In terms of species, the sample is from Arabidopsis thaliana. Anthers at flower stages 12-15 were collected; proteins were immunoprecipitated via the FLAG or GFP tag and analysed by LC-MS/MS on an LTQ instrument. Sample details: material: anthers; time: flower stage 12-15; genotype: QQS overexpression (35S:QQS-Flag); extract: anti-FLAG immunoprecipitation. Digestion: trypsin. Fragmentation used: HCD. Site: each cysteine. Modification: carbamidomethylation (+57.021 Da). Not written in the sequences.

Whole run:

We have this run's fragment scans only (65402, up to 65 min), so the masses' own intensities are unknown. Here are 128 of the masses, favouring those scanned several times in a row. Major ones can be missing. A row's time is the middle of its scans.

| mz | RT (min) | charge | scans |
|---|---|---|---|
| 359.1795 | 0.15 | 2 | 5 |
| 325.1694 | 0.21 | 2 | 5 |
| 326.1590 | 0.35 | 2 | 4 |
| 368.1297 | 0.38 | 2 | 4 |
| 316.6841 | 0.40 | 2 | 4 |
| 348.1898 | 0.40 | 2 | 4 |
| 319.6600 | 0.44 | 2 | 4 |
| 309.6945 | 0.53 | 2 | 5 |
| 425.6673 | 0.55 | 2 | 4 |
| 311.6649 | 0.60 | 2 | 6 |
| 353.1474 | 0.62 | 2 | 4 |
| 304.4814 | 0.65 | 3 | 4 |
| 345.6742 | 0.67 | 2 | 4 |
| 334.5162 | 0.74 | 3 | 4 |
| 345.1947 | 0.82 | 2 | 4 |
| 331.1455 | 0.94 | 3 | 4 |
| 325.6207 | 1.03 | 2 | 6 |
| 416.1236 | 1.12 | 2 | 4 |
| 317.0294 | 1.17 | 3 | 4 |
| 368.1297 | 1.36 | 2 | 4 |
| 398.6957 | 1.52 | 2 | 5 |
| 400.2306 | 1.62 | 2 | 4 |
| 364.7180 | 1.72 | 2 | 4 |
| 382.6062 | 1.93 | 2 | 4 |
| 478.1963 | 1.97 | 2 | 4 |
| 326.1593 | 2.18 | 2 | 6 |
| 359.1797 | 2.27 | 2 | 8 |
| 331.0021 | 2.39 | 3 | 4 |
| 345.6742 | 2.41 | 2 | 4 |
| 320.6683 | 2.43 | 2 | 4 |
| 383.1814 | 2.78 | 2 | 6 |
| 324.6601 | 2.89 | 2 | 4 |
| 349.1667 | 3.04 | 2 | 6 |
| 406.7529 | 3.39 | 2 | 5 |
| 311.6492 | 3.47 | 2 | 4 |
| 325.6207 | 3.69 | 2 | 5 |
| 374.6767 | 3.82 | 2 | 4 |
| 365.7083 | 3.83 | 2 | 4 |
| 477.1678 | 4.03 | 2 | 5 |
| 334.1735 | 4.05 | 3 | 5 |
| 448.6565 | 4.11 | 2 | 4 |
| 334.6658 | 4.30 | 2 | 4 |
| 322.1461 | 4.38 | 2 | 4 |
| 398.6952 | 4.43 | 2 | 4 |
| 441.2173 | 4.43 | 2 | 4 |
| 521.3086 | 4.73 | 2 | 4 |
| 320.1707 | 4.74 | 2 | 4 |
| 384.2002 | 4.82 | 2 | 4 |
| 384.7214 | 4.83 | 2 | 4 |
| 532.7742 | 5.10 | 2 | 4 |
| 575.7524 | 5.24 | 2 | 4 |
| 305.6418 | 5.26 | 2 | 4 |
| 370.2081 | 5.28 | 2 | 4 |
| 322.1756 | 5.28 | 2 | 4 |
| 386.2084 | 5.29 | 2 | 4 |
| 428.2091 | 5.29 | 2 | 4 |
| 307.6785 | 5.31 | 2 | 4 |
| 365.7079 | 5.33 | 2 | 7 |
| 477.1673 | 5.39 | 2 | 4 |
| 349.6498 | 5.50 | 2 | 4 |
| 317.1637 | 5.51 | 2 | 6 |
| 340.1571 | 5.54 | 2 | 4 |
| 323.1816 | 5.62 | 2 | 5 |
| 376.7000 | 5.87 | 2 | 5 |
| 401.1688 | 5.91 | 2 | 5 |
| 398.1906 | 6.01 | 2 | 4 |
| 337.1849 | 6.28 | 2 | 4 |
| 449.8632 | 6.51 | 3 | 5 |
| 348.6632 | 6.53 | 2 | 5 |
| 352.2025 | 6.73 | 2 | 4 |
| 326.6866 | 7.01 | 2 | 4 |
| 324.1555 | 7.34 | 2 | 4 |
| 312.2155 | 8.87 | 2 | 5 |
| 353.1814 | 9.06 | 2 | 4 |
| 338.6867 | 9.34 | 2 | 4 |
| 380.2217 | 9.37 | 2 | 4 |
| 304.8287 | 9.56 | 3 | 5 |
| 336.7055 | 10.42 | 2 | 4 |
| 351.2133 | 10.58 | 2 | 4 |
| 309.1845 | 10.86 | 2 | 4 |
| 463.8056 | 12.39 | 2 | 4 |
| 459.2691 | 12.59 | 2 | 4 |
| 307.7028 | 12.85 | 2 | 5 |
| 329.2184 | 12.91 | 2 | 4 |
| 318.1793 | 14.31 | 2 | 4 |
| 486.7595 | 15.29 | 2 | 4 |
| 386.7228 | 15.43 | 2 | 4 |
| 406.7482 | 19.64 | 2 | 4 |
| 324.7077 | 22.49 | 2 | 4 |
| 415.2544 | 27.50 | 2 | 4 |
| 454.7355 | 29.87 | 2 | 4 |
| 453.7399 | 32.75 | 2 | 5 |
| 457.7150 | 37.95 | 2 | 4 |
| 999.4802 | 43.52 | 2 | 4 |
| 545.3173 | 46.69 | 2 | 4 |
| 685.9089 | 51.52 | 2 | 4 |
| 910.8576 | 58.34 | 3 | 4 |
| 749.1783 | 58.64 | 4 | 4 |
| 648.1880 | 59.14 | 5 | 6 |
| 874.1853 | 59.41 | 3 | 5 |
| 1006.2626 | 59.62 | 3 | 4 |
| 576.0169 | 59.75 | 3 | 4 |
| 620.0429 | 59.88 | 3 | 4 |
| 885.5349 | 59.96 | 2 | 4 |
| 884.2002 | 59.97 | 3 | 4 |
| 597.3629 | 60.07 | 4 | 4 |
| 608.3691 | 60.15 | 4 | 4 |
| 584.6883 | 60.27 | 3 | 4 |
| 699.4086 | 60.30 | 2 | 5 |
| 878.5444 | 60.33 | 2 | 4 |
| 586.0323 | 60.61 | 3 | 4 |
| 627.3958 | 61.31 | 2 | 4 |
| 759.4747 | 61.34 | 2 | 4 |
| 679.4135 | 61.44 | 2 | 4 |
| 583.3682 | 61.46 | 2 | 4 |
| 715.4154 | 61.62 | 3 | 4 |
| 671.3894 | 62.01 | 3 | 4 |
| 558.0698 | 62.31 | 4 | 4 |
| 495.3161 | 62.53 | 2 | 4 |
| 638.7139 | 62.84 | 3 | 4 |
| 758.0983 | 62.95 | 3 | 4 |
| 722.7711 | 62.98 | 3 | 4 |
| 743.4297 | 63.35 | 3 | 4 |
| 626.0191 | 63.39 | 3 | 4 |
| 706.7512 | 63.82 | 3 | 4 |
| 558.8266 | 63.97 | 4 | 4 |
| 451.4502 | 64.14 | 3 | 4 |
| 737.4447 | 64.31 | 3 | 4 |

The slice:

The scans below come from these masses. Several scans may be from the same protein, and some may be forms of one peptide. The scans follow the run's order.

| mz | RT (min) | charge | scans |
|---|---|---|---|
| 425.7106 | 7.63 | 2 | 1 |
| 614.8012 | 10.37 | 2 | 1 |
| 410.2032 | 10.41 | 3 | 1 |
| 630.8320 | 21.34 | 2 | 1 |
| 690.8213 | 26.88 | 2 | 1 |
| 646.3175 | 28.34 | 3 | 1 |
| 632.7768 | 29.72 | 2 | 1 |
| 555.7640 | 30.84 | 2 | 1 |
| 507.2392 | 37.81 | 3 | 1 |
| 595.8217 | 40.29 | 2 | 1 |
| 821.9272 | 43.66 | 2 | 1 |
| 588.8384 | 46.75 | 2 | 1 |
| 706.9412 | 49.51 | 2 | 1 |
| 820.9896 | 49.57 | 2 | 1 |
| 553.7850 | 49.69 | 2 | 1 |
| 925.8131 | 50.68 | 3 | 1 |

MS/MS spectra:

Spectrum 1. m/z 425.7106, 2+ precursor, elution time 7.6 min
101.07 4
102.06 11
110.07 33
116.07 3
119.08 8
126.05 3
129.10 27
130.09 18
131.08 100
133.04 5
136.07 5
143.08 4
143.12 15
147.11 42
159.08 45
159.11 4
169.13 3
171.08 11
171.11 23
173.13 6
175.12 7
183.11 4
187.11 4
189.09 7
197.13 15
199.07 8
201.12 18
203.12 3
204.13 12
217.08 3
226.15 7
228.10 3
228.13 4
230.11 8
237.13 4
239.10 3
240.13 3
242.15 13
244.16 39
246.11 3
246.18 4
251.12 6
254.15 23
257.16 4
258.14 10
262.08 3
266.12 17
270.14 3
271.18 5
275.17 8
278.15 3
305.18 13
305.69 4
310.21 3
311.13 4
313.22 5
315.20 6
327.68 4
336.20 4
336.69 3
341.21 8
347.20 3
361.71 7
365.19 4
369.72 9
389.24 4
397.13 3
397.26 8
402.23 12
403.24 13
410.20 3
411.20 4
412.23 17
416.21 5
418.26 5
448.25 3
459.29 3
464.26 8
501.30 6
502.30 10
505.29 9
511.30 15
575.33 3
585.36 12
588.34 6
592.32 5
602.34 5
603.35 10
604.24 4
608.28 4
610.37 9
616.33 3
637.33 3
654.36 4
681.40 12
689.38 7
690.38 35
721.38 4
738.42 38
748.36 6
Best match: ESESLTGK (prob. 0.99)
Source protein: At1g56700 (At1g56700, Q9FXC0)
Fragment annotation:
102.06 a1
129.10 y1-H2O
130.09 y1-NH3
147.11 y1
187.11 y2-NH3
189.09 a2
199.07 b2-H2O
201.12 y4-NH3²⁺
204.13 y2
217.08 b2
305.18 y3
418.26 y4
505.29 y5
616.33 y6-H2O
721.38 y7

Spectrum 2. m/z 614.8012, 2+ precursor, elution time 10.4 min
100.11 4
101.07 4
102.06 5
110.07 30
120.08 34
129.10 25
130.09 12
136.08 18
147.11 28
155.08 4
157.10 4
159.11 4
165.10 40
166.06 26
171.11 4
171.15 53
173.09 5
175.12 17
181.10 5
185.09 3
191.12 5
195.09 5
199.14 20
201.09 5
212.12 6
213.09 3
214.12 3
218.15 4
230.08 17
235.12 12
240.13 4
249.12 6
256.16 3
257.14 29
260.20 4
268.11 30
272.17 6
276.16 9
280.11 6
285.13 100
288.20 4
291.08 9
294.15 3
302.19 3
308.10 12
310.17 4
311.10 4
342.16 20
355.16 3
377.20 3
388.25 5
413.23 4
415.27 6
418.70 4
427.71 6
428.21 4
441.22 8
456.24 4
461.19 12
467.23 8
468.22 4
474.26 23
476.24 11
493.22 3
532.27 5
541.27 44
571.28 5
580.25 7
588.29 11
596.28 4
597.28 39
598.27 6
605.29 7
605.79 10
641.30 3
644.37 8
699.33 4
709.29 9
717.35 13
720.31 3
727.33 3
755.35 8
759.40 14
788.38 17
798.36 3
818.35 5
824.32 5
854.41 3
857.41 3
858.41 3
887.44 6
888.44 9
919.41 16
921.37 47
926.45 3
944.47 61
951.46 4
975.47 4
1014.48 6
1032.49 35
Best match: FHGVAENPTEK (prob. 0.99)
Source protein: At1g56700 (At1g56700, Q9FXC0)
Fragment annotation:
102.06 E immonium
110.07 H immonium
120.08 F immonium
129.10 y1-H2O
130.09 y1-NH3
147.11 y1
157.10 internal GV
171.11 internal VA
173.09 internal AE-CO
195.09 internal HG
201.09 internal AE
257.14 a2
276.16 y2
285.13 b2
342.16 b3
377.20 y3
413.23 a4
441.22 b4
456.24 y4-H2O
468.22 b9-H2O²⁺
474.26 y4
541.27 y10²⁺
588.29 y5
605.79 prec-H2O²⁺
641.30 b6
699.33 y6-H2O
717.35 y6
755.35 b7
788.38 y7
887.44 y8
926.45 y9-H2O
944.47 y9

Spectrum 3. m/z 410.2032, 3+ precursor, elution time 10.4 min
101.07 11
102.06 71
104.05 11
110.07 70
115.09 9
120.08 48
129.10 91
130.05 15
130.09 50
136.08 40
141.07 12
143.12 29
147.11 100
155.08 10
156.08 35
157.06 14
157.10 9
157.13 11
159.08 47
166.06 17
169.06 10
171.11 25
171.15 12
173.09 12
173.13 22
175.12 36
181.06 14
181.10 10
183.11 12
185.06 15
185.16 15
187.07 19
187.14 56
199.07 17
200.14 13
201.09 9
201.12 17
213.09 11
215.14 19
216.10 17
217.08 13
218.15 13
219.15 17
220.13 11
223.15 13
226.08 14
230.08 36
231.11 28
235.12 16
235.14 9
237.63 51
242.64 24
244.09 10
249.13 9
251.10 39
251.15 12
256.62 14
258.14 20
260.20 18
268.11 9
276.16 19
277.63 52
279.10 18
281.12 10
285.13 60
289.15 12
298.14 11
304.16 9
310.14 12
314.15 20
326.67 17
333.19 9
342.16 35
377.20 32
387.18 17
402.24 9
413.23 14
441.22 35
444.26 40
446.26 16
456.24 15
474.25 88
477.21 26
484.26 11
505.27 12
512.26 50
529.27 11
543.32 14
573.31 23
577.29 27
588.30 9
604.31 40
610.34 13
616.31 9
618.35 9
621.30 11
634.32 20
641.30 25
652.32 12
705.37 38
Same neutral mass as scan 2, in a different charge state and at about the same time. Recurring here: scan 2's b3, b4, b6, y1, y2, y3, y4 and y5.
Best match: FHGVAENPTEK (prob. 0.99)
Source protein: At1g56700 (At1g56700, Q9FXC0)
Fragment annotation:
102.06 E immonium
110.07 H immonium
120.08 F immonium
129.10 y1-H2O
130.09 y1-NH3
147.11 y1
237.63 y4²⁺
258.14 y2-H2O
276.16 y2
285.13 b2
342.16 b3
377.20 y3
413.23 a4
441.22 b4
456.24 y4-H2O
474.25 y4
484.26 a5
512.26 b5
588.30 y5
641.30 b6

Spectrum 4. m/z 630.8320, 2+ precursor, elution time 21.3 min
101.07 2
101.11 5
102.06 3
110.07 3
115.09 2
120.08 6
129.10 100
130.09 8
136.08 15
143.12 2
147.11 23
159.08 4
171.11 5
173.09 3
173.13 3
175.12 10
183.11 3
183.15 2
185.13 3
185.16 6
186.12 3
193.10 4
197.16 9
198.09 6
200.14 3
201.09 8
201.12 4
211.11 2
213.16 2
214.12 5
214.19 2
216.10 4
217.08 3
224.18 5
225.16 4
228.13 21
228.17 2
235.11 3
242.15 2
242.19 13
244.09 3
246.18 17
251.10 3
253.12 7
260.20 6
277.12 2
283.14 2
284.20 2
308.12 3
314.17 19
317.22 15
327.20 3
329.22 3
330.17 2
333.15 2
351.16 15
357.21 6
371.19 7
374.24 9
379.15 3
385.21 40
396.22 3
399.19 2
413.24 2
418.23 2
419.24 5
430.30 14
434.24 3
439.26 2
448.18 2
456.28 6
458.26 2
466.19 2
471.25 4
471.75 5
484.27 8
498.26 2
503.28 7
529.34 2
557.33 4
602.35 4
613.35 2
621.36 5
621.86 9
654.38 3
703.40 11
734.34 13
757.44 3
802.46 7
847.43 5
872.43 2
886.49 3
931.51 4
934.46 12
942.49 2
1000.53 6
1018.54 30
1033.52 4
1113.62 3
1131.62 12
Best match: INVSIGQDATSR (prob. 0.90)
Source protein: Myosin-11 (XI-E, F4HWY6)
Fragment annotation:
101.07 Q immonium
175.12 y1
200.14 a2
211.11 b2-NH3
228.13 b2
327.20 b3
396.22 b4-H2O
434.24 y4
734.34 y7
847.43 y8
934.46 y9
1033.52 y10
Looks chimeric with: KLSEVTVENLK/2 at m/z 630.36, with y1 147.11, b2 242.19, y2 260.20, b3 329.22, y3 374.24, b4 458.26, y4 503.28, b5 557.33, y5 602.35, y6 703.40, b7 757.44, y7 802.46, b8 886.49, y8 931.51, b9 1000.53, y9 1018.54, b10 1113.62, y10 1131.62

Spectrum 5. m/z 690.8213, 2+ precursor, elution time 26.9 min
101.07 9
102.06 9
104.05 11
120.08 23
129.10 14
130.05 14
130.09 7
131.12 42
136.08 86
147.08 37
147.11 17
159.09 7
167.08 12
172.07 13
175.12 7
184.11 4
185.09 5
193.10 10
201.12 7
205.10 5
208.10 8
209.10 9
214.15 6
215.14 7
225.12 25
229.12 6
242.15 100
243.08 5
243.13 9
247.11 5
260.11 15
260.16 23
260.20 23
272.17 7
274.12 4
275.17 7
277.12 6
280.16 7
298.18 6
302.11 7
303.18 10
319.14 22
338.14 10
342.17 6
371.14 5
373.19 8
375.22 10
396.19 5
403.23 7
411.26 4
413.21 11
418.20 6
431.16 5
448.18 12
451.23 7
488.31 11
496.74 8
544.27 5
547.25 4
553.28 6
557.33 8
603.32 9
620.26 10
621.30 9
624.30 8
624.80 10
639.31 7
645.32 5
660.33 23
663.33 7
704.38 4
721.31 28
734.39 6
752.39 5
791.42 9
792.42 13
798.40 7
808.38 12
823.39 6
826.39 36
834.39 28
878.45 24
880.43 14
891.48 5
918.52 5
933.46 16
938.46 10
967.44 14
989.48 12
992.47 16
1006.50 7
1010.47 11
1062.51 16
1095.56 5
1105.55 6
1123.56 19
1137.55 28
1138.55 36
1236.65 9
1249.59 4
Best match: NGFEVITSDDAGR (prob. 0.99)
Source protein: At1g56700 (At1g56700, Q9FXC0)
Fragment annotation:
102.06 E immonium
120.08 F immonium
172.07 b2
175.12 y1
302.11 b3-NH3
303.18 y3
319.14 b3
418.20 y4
431.16 b4-NH3
448.18 b4
547.25 b5
620.26 y6
660.33 b6
721.31 y7
834.39 y8
933.46 y9
1062.51 y10

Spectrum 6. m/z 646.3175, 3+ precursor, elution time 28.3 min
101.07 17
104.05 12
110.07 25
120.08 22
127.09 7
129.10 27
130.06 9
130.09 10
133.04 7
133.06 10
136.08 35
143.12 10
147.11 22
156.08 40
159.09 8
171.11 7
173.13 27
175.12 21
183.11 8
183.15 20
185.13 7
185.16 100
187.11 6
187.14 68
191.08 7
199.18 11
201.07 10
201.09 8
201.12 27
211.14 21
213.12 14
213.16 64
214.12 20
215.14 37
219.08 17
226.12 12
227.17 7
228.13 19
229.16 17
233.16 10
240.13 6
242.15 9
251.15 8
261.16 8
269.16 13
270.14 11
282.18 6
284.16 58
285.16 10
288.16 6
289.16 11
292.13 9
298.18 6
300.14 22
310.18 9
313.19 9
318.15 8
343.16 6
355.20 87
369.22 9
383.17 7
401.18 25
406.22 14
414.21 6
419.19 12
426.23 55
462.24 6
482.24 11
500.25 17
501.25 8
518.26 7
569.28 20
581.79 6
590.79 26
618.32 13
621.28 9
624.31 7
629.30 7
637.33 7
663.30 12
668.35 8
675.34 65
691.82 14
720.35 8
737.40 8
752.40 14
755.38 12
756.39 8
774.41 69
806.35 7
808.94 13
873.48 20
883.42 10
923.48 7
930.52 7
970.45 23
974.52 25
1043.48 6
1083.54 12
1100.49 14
Best match: IVINDGPQGCQSVYHIH (prob. 0.99)
Source protein: Adenylylsulfatase HINT1 (HINT1, Q8GUN2)
Fragment annotation:
101.07 Q immonium
110.07 H immonium
133.04 C(cam) immonium
136.08 Y immonium
156.08 y1
185.16 a2
213.16 b2
251.15 y2-H2O
269.16 y2
343.16 internal IND
406.22 y3
414.21 internal YHI
569.28 y4
663.30 y11²⁺
668.35 y5
691.82 y12²⁺
755.38 y6
806.35 y14²⁺
1043.48 y8
1100.49 y9

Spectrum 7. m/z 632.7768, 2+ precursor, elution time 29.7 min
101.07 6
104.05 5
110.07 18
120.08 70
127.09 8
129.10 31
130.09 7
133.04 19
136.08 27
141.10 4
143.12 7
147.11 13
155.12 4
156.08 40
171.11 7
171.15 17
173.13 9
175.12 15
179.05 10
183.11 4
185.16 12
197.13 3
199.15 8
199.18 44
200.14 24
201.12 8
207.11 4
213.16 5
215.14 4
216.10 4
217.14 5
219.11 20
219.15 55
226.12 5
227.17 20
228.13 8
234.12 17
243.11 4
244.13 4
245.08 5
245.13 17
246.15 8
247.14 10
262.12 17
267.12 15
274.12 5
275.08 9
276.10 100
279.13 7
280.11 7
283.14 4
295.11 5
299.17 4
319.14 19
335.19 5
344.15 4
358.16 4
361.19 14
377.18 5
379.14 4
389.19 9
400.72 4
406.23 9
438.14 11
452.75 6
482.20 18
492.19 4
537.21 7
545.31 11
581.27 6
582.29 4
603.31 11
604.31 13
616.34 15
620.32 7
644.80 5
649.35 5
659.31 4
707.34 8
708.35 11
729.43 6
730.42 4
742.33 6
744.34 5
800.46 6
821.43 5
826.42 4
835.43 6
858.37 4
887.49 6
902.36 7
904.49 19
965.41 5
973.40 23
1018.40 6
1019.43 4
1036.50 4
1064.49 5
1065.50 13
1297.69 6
Best match: FVCNYVYYH (prob. 0.95)
Source protein: At1g56700 (At1g56700, Q9FXC0)
Fragment annotation:
110.07 H immonium
120.08 F immonium
133.04 C(cam) immonium
136.08 Y immonium
156.08 y1
219.15 a2
247.14 b2
319.14 y2
377.18 internal NYV
438.14 internal CNY
482.20 y3
537.21 internal VCNY
581.27 y4
744.34 y5
858.37 y6
1018.40 y7

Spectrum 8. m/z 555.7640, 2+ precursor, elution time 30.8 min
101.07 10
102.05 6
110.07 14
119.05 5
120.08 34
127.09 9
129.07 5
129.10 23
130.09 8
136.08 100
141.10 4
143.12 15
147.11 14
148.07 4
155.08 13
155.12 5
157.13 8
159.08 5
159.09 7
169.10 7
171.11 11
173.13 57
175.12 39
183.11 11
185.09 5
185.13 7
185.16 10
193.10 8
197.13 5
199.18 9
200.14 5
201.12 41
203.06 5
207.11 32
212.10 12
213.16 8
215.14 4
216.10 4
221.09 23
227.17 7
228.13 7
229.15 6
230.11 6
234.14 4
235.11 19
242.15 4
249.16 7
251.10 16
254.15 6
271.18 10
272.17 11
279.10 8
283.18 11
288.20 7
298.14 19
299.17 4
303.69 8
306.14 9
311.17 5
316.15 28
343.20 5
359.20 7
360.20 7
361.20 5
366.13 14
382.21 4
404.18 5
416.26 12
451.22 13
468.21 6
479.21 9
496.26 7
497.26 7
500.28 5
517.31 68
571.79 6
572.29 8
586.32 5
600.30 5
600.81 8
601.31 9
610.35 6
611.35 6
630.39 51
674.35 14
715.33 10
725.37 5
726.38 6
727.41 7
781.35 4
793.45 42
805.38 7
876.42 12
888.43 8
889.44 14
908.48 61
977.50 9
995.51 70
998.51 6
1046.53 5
Best match: SFAMGELEAR (prob. 0.35)
Source protein: ATP-dependent Clp protease ATP-binding subunit CLPT2, chloroplastic (CLPT2, Q8GW78), if the peptide is right
Fragment annotation:
102.05 E immonium
120.08 F immonium
175.12 y1
207.11 a2
235.11 b2
306.14 b3
600.30 y5-NH3
674.35 y6
805.38 y7
876.42 y8

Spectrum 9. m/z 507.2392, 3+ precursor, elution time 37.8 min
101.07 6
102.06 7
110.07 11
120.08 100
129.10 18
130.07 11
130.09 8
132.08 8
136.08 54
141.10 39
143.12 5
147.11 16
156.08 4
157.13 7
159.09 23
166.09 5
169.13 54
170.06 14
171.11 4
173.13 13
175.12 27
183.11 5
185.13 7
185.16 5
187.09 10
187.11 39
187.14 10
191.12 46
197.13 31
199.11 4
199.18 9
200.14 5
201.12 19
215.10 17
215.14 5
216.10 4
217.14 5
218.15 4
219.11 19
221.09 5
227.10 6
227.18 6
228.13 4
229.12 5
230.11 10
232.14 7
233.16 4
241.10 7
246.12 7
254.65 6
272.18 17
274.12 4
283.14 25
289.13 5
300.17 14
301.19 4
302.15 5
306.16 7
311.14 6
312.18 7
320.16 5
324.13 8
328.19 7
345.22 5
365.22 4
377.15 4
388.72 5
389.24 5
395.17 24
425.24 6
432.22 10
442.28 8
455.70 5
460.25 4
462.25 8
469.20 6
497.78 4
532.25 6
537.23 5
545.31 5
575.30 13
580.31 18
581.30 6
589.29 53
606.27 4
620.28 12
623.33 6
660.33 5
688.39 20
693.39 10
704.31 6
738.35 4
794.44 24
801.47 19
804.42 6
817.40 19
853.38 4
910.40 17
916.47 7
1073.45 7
Best match: IWFYGDDDPVHR (prob. 0.95)
Source protein: Presequence protease 1, chloroplastic/mitochondrial (PREP1, Q9LJL3) (or a close relative)
Fragment annotation:
110.07 H immonium
120.08 F immonium
136.08 Y immonium
159.09 W immonium
175.12 y1
254.65 y4²⁺
272.18 a2
300.17 b2
312.18 y2
455.70 y8²⁺
537.23 y9²⁺
623.33 y5
738.35 y6
853.38 y7
910.40 y8
1073.45 y9

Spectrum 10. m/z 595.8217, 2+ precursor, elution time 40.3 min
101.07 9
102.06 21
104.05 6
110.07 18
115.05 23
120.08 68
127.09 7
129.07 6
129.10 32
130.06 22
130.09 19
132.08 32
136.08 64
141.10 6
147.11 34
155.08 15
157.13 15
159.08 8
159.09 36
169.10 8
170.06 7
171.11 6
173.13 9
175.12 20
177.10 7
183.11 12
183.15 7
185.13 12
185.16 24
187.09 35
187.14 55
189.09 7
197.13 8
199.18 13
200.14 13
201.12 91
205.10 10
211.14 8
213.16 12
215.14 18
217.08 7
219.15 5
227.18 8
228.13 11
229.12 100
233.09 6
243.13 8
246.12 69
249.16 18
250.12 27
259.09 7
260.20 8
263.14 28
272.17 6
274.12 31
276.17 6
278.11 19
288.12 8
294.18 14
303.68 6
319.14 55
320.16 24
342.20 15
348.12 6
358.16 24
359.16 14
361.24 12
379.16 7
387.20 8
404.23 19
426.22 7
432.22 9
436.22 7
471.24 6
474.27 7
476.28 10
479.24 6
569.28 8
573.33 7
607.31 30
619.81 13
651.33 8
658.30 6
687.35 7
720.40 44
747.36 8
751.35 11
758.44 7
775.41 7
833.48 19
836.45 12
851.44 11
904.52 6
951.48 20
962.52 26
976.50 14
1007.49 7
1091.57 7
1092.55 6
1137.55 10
Best match: VEELIMDTLK (prob. 0.99)
Source protein: Presequence protease 1, chloroplastic/mitochondrial (PREP1, Q9LJL3)
Fragment annotation:
102.06 E immonium
104.05 M immonium
129.10 y1-H2O
130.09 y1-NH3
147.11 y1
201.12 a2
229.12 b2
260.20 y2
348.12 internal MDT
358.16 b3
361.24 y3
471.24 b4
476.28 y4
607.31 y5
720.40 y6
833.48 y7
962.52 y8
1091.57 y9

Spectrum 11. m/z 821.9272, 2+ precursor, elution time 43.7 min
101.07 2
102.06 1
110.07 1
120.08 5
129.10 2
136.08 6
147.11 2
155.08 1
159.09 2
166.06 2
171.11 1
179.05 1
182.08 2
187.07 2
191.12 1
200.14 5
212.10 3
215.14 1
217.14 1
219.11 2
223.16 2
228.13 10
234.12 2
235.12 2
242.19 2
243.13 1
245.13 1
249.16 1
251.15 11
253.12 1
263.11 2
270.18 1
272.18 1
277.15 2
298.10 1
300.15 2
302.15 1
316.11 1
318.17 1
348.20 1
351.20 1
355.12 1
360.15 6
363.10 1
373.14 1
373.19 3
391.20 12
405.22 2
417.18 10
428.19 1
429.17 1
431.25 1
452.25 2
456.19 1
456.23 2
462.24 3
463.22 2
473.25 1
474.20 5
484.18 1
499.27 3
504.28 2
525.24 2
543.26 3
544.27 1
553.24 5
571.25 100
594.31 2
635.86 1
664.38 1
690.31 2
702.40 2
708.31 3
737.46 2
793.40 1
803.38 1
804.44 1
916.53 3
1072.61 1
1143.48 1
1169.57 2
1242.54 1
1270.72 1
Best match: [+42.0106]-GSEGPTGVTIHITGFK (prob. 0.90)
Source protein: At1g56700 (At1g56700, Q9FXC0)
Fragment annotation:
102.06 E immonium
110.07 H immonium
120.08 F immonium
129.10 y1-H2O
147.11 y1
187.07 b2
277.15 y2-NH3
298.10 b3-H2O
316.11 b3
351.20 y3
355.12 b4-H2O
373.14 b4
452.25 y4
635.86 y12²⁺
664.38 y13²⁺
702.40 y6
916.53 y8
1072.61 y10
1270.72 y12

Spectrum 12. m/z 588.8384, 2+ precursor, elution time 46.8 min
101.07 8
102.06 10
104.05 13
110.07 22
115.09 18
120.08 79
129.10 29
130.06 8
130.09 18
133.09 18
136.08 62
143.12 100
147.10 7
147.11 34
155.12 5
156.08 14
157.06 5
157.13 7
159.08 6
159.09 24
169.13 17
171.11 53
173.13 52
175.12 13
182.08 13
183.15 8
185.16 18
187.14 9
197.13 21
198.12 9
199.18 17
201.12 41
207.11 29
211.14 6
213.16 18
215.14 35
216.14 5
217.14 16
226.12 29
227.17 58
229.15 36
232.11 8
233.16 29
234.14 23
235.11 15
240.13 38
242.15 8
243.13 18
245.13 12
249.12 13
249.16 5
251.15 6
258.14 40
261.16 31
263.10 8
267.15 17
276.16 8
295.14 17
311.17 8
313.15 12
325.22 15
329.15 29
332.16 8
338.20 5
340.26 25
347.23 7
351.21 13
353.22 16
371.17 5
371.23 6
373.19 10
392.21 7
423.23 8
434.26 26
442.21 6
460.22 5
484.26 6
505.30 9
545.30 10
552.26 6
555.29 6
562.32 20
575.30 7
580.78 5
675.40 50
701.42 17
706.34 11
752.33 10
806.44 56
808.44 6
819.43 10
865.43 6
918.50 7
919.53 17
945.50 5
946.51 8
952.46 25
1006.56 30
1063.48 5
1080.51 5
Best match: GLSLMLQSISK (prob. 0.99)
Source protein: Presequence protease 1, chloroplastic/mitochondrial (PREP1, Q9LJL3)
Fragment annotation:
101.07 Q immonium
104.05 M immonium
129.10 y1-H2O
130.09 y1-NH3
143.12 a2
147.11 y1
171.11 b2
234.14 y2
240.13 b3-H2O
258.14 b3
332.16 internal SLM
338.20 y6²⁺
347.23 y3
353.22 b4-H2O
371.23 b4
373.19 internal MLQ
434.26 y4
460.22 internal MLQS
484.26 b5-H2O
562.32 y5
675.40 y6
806.44 y7
919.53 y8
1006.56 y9

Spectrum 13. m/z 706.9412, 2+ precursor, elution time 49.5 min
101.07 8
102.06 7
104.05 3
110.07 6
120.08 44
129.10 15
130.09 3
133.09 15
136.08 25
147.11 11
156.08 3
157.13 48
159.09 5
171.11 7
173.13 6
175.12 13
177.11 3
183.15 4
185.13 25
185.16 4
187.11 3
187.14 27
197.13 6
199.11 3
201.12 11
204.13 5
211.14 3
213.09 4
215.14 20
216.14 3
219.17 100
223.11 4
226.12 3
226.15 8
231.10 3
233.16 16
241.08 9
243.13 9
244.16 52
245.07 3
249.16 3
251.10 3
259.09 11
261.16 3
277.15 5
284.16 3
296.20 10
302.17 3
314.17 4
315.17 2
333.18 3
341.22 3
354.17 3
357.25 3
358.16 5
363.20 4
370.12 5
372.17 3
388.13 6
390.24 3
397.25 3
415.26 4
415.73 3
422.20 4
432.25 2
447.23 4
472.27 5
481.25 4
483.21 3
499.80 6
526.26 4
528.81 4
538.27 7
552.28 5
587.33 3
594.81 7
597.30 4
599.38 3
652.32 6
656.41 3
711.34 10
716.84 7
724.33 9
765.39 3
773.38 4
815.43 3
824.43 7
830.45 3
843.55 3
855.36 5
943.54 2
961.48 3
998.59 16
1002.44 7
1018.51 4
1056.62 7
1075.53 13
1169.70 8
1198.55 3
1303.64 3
Best match: TPQGPVHILLIPK (prob. 0.90)
Source protein: Adenylylsulfatase HINT1 (HINT1, Q8GUN2)
Fragment annotation:
101.07 Q immonium
110.07 H immonium
129.10 y1-H2O
130.09 y1-NH3
147.11 y1
171.11 a2
199.11 b2
226.15 y2-H2O
244.16 y2
357.25 y3
415.73 b8²⁺
472.27 b9²⁺
528.81 b10²⁺
656.41 y12²⁺
830.45 b8
943.54 b9
1056.62 b10
1169.70 b11

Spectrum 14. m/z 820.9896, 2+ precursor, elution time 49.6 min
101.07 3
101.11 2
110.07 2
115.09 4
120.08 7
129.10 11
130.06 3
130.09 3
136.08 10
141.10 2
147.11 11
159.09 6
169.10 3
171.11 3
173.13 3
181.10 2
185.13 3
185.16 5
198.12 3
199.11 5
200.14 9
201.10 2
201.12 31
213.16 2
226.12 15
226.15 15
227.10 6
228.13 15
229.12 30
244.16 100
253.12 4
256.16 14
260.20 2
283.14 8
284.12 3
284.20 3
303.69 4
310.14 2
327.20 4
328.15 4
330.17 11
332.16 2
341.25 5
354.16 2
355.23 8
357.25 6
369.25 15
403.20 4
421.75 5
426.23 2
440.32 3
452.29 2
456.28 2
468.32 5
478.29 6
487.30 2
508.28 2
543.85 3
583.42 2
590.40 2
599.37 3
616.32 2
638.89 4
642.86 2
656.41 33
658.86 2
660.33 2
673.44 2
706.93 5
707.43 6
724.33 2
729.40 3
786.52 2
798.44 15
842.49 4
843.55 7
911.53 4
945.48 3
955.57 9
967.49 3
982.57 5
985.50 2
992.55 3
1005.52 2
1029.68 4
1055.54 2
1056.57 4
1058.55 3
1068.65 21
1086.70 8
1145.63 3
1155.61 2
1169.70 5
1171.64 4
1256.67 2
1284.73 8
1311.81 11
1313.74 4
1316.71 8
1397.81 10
Against scan 13, this peptide measures about 228.10 Da heavier. Shared peaks include scan 13's y1, y2, y3 and y12²⁺. Shifted by that mass, divided by the ion's charge: scan 13's b8 to 1058.55 (b10 here), b9 to 1171.64 (b11 here), b10 to 1284.73 (b12 here), b10²⁺ to 642.86 (b12²⁺ here), b11 to 1397.81 (b13 here).
Best match: DITPQGPVHILLIPK (prob. 0.99)
Source protein: Adenylylsulfatase HINT1 (HINT1, Q8GUN2)
Fragment annotation:
101.07 Q immonium
101.11 K immonium
110.07 H immonium
129.10 y1-H2O
130.09 y1-NH3
147.11 y1
171.11 internal TP-CO
181.10 internal TP-H2O
198.12 internal PQ-CO
199.11 internal TP
201.12 a2
226.12 internal PQ
226.15 y2-H2O
229.12 b2
244.16 y2
283.14 internal PQG
330.17 b3
357.25 y3
543.85 y10²⁺
583.42 y5
599.37 y11-NH3²⁺
616.32 internal PQGPVH
642.86 b12²⁺
656.41 y12²⁺
673.44 internal PVHILL
706.93 y13²⁺
707.43 y13²⁺ isotope
945.48 b9
1029.68 y9
1058.55 b10
1086.70 y10
1171.64 b11
1284.73 b12
1311.81 y12
1397.81 b13

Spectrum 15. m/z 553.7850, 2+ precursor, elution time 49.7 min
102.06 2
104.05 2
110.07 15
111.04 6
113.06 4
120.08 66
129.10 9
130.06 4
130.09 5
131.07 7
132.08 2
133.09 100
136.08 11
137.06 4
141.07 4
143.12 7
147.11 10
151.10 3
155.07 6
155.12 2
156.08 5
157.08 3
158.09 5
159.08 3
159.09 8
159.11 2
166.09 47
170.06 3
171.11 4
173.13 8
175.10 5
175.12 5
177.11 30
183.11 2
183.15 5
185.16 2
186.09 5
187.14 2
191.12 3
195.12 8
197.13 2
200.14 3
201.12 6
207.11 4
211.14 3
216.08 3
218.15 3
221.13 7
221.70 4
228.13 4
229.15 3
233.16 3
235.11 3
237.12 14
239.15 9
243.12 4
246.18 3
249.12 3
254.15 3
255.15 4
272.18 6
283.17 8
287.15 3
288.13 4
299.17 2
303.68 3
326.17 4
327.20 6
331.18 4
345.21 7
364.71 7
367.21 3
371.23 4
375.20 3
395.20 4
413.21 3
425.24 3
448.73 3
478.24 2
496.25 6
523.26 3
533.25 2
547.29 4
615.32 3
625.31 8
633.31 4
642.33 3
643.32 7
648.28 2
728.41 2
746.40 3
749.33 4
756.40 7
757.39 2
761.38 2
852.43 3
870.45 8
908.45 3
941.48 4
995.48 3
Best match: GSLHTFLNAF (prob. 0.99)
Source protein: Presequence protease 1, chloroplastic/mitochondrial (PREP1, Q9LJL3) (or a close relative)
Fragment annotation:
110.07 H immonium
120.08 F immonium
166.09 y1
237.12 y2
299.17 internal LNA
367.21 a4
375.20 internal FLN
395.20 b4
478.24 b5-H2O
496.25 b5
625.31 b6-H2O
643.32 b6
728.41 a7
756.40 b7
852.43 b8-H2O
870.45 b8
941.48 b9

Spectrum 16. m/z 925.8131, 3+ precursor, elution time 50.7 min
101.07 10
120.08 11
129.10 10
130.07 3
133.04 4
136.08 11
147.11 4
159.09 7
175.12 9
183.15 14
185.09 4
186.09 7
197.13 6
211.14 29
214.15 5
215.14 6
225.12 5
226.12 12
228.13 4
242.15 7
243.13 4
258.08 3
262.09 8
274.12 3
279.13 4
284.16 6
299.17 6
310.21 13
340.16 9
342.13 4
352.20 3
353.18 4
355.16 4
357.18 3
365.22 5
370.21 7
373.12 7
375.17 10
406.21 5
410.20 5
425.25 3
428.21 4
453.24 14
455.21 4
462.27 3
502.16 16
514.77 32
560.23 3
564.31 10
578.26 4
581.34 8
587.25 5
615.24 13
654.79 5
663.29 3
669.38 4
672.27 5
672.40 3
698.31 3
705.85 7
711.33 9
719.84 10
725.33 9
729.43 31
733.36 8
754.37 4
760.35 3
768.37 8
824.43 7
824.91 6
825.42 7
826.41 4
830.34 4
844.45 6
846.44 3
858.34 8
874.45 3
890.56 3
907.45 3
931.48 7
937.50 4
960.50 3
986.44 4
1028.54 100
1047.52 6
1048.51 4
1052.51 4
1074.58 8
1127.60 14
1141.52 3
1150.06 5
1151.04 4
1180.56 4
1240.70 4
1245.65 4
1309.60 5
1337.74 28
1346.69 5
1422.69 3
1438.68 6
Best match: CPDELGWKPQNLPIVPSDGPISTVR (prob. 0.98)
Source protein: At1g56700 (At1g56700, Q9FXC0)
Fragment annotation:
101.07 Q immonium
133.04 a1
159.09 W immonium
175.12 y1
183.15 internal LP-CO
185.09 internal PS
197.13 internal VP
211.14 internal LP
215.14 internal EL-CO
225.12 internal EL-H2O
226.12 internal PQ
228.13 internal NL
243.13 internal EL
284.16 internal VPS
310.21 internal PIV
340.16 internal PQN
342.13 internal PDE
365.22 y7²⁺
373.12 b3
453.24 internal PQNL
455.21 internal PDEL
462.27 y4
502.16 b4
514.77 y10²⁺
564.31 y11²⁺
587.25 a5
615.24 b5
654.79 b11-NH3²⁺
669.38 y13²⁺
672.27 b6
672.40 y6
711.33 b12-NH3²⁺
719.84 b12²⁺
729.43 y7
768.37 b13²⁺
824.91 b14²⁺
830.34 a7
844.45 y8
858.34 b7
874.45 b15²⁺
931.48 y9
986.44 b8
1028.54 y10
1052.51 b19²⁺
1127.60 y11
1240.70 y12
1337.74 y13
1438.68 b12

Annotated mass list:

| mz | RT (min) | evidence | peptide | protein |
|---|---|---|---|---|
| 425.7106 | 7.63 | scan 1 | ESESLTGK | At1g56700 (Q9FXC0) |
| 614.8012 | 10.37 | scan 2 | FHGVAENPTEK | At1g56700 (Q9FXC0) |
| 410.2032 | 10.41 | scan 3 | FHGVAENPTEK | At1g56700 (Q9FXC0) |
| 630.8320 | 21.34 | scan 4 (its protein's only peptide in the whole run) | INVSIGQDATSR | XI-E (rests on one peptide) |
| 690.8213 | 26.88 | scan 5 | NGFEVITSDDAGR | At1g56700 (Q9FXC0) |
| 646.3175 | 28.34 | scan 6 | IVINDGPQGCQSVYHIH | HINT1 |
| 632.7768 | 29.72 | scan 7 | FVCNYVYYH | At1g56700 (Q9FXC0) |
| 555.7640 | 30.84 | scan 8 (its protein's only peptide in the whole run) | SFAMGELEAR (only a guess) | CLPT2, if the peptide is right (rests on one peptide) |
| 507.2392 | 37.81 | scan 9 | IWFYGDDDPVHR | PREP1 (or a close relative) |
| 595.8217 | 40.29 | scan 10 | VEELIMDTLK | PREP1 |
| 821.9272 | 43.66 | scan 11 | [+42.0106]-GSEGPTGVTIHITGFK | At1g56700 (Q9FXC0) |
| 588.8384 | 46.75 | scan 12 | GLSLMLQSISK | PREP1 |
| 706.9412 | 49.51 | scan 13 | TPQGPVHILLIPK | HINT1 |
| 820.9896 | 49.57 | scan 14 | DITPQGPVHILLIPK | HINT1 |
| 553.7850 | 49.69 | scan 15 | GSLHTFLNAF | PREP1 (or a close relative) |
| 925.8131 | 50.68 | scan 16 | CPDELGWKPQNLPIVPSDGPISTVR | At1g56700 (Q9FXC0) |

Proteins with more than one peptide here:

- Scans 1, 2, 3, 5, 7, 11 and 16: 6 peptides of At1g56700 (At1g56700, Q9FXC0). These scans cover residues 2-17, 19-29, 78-85, 114-138 and 154-175 of its 219 residues.
- Scans 6, 13 and 14: 3 peptides of Adenylylsulfatase HINT1 (HINT1, Q8GUN2). These scans cover residues 62-76 and 117-133 of its 147 residues.
- Scans 9, 10, 12 and 15: 4 peptides of Presequence protease 1, chloroplastic/mitochondrial (PREP1, Q9LJL3). These scans cover residues 187-196, 322-333, 461-470 and 504-514 of its 1080 residues. 2 of the peptides could also come from a close relative.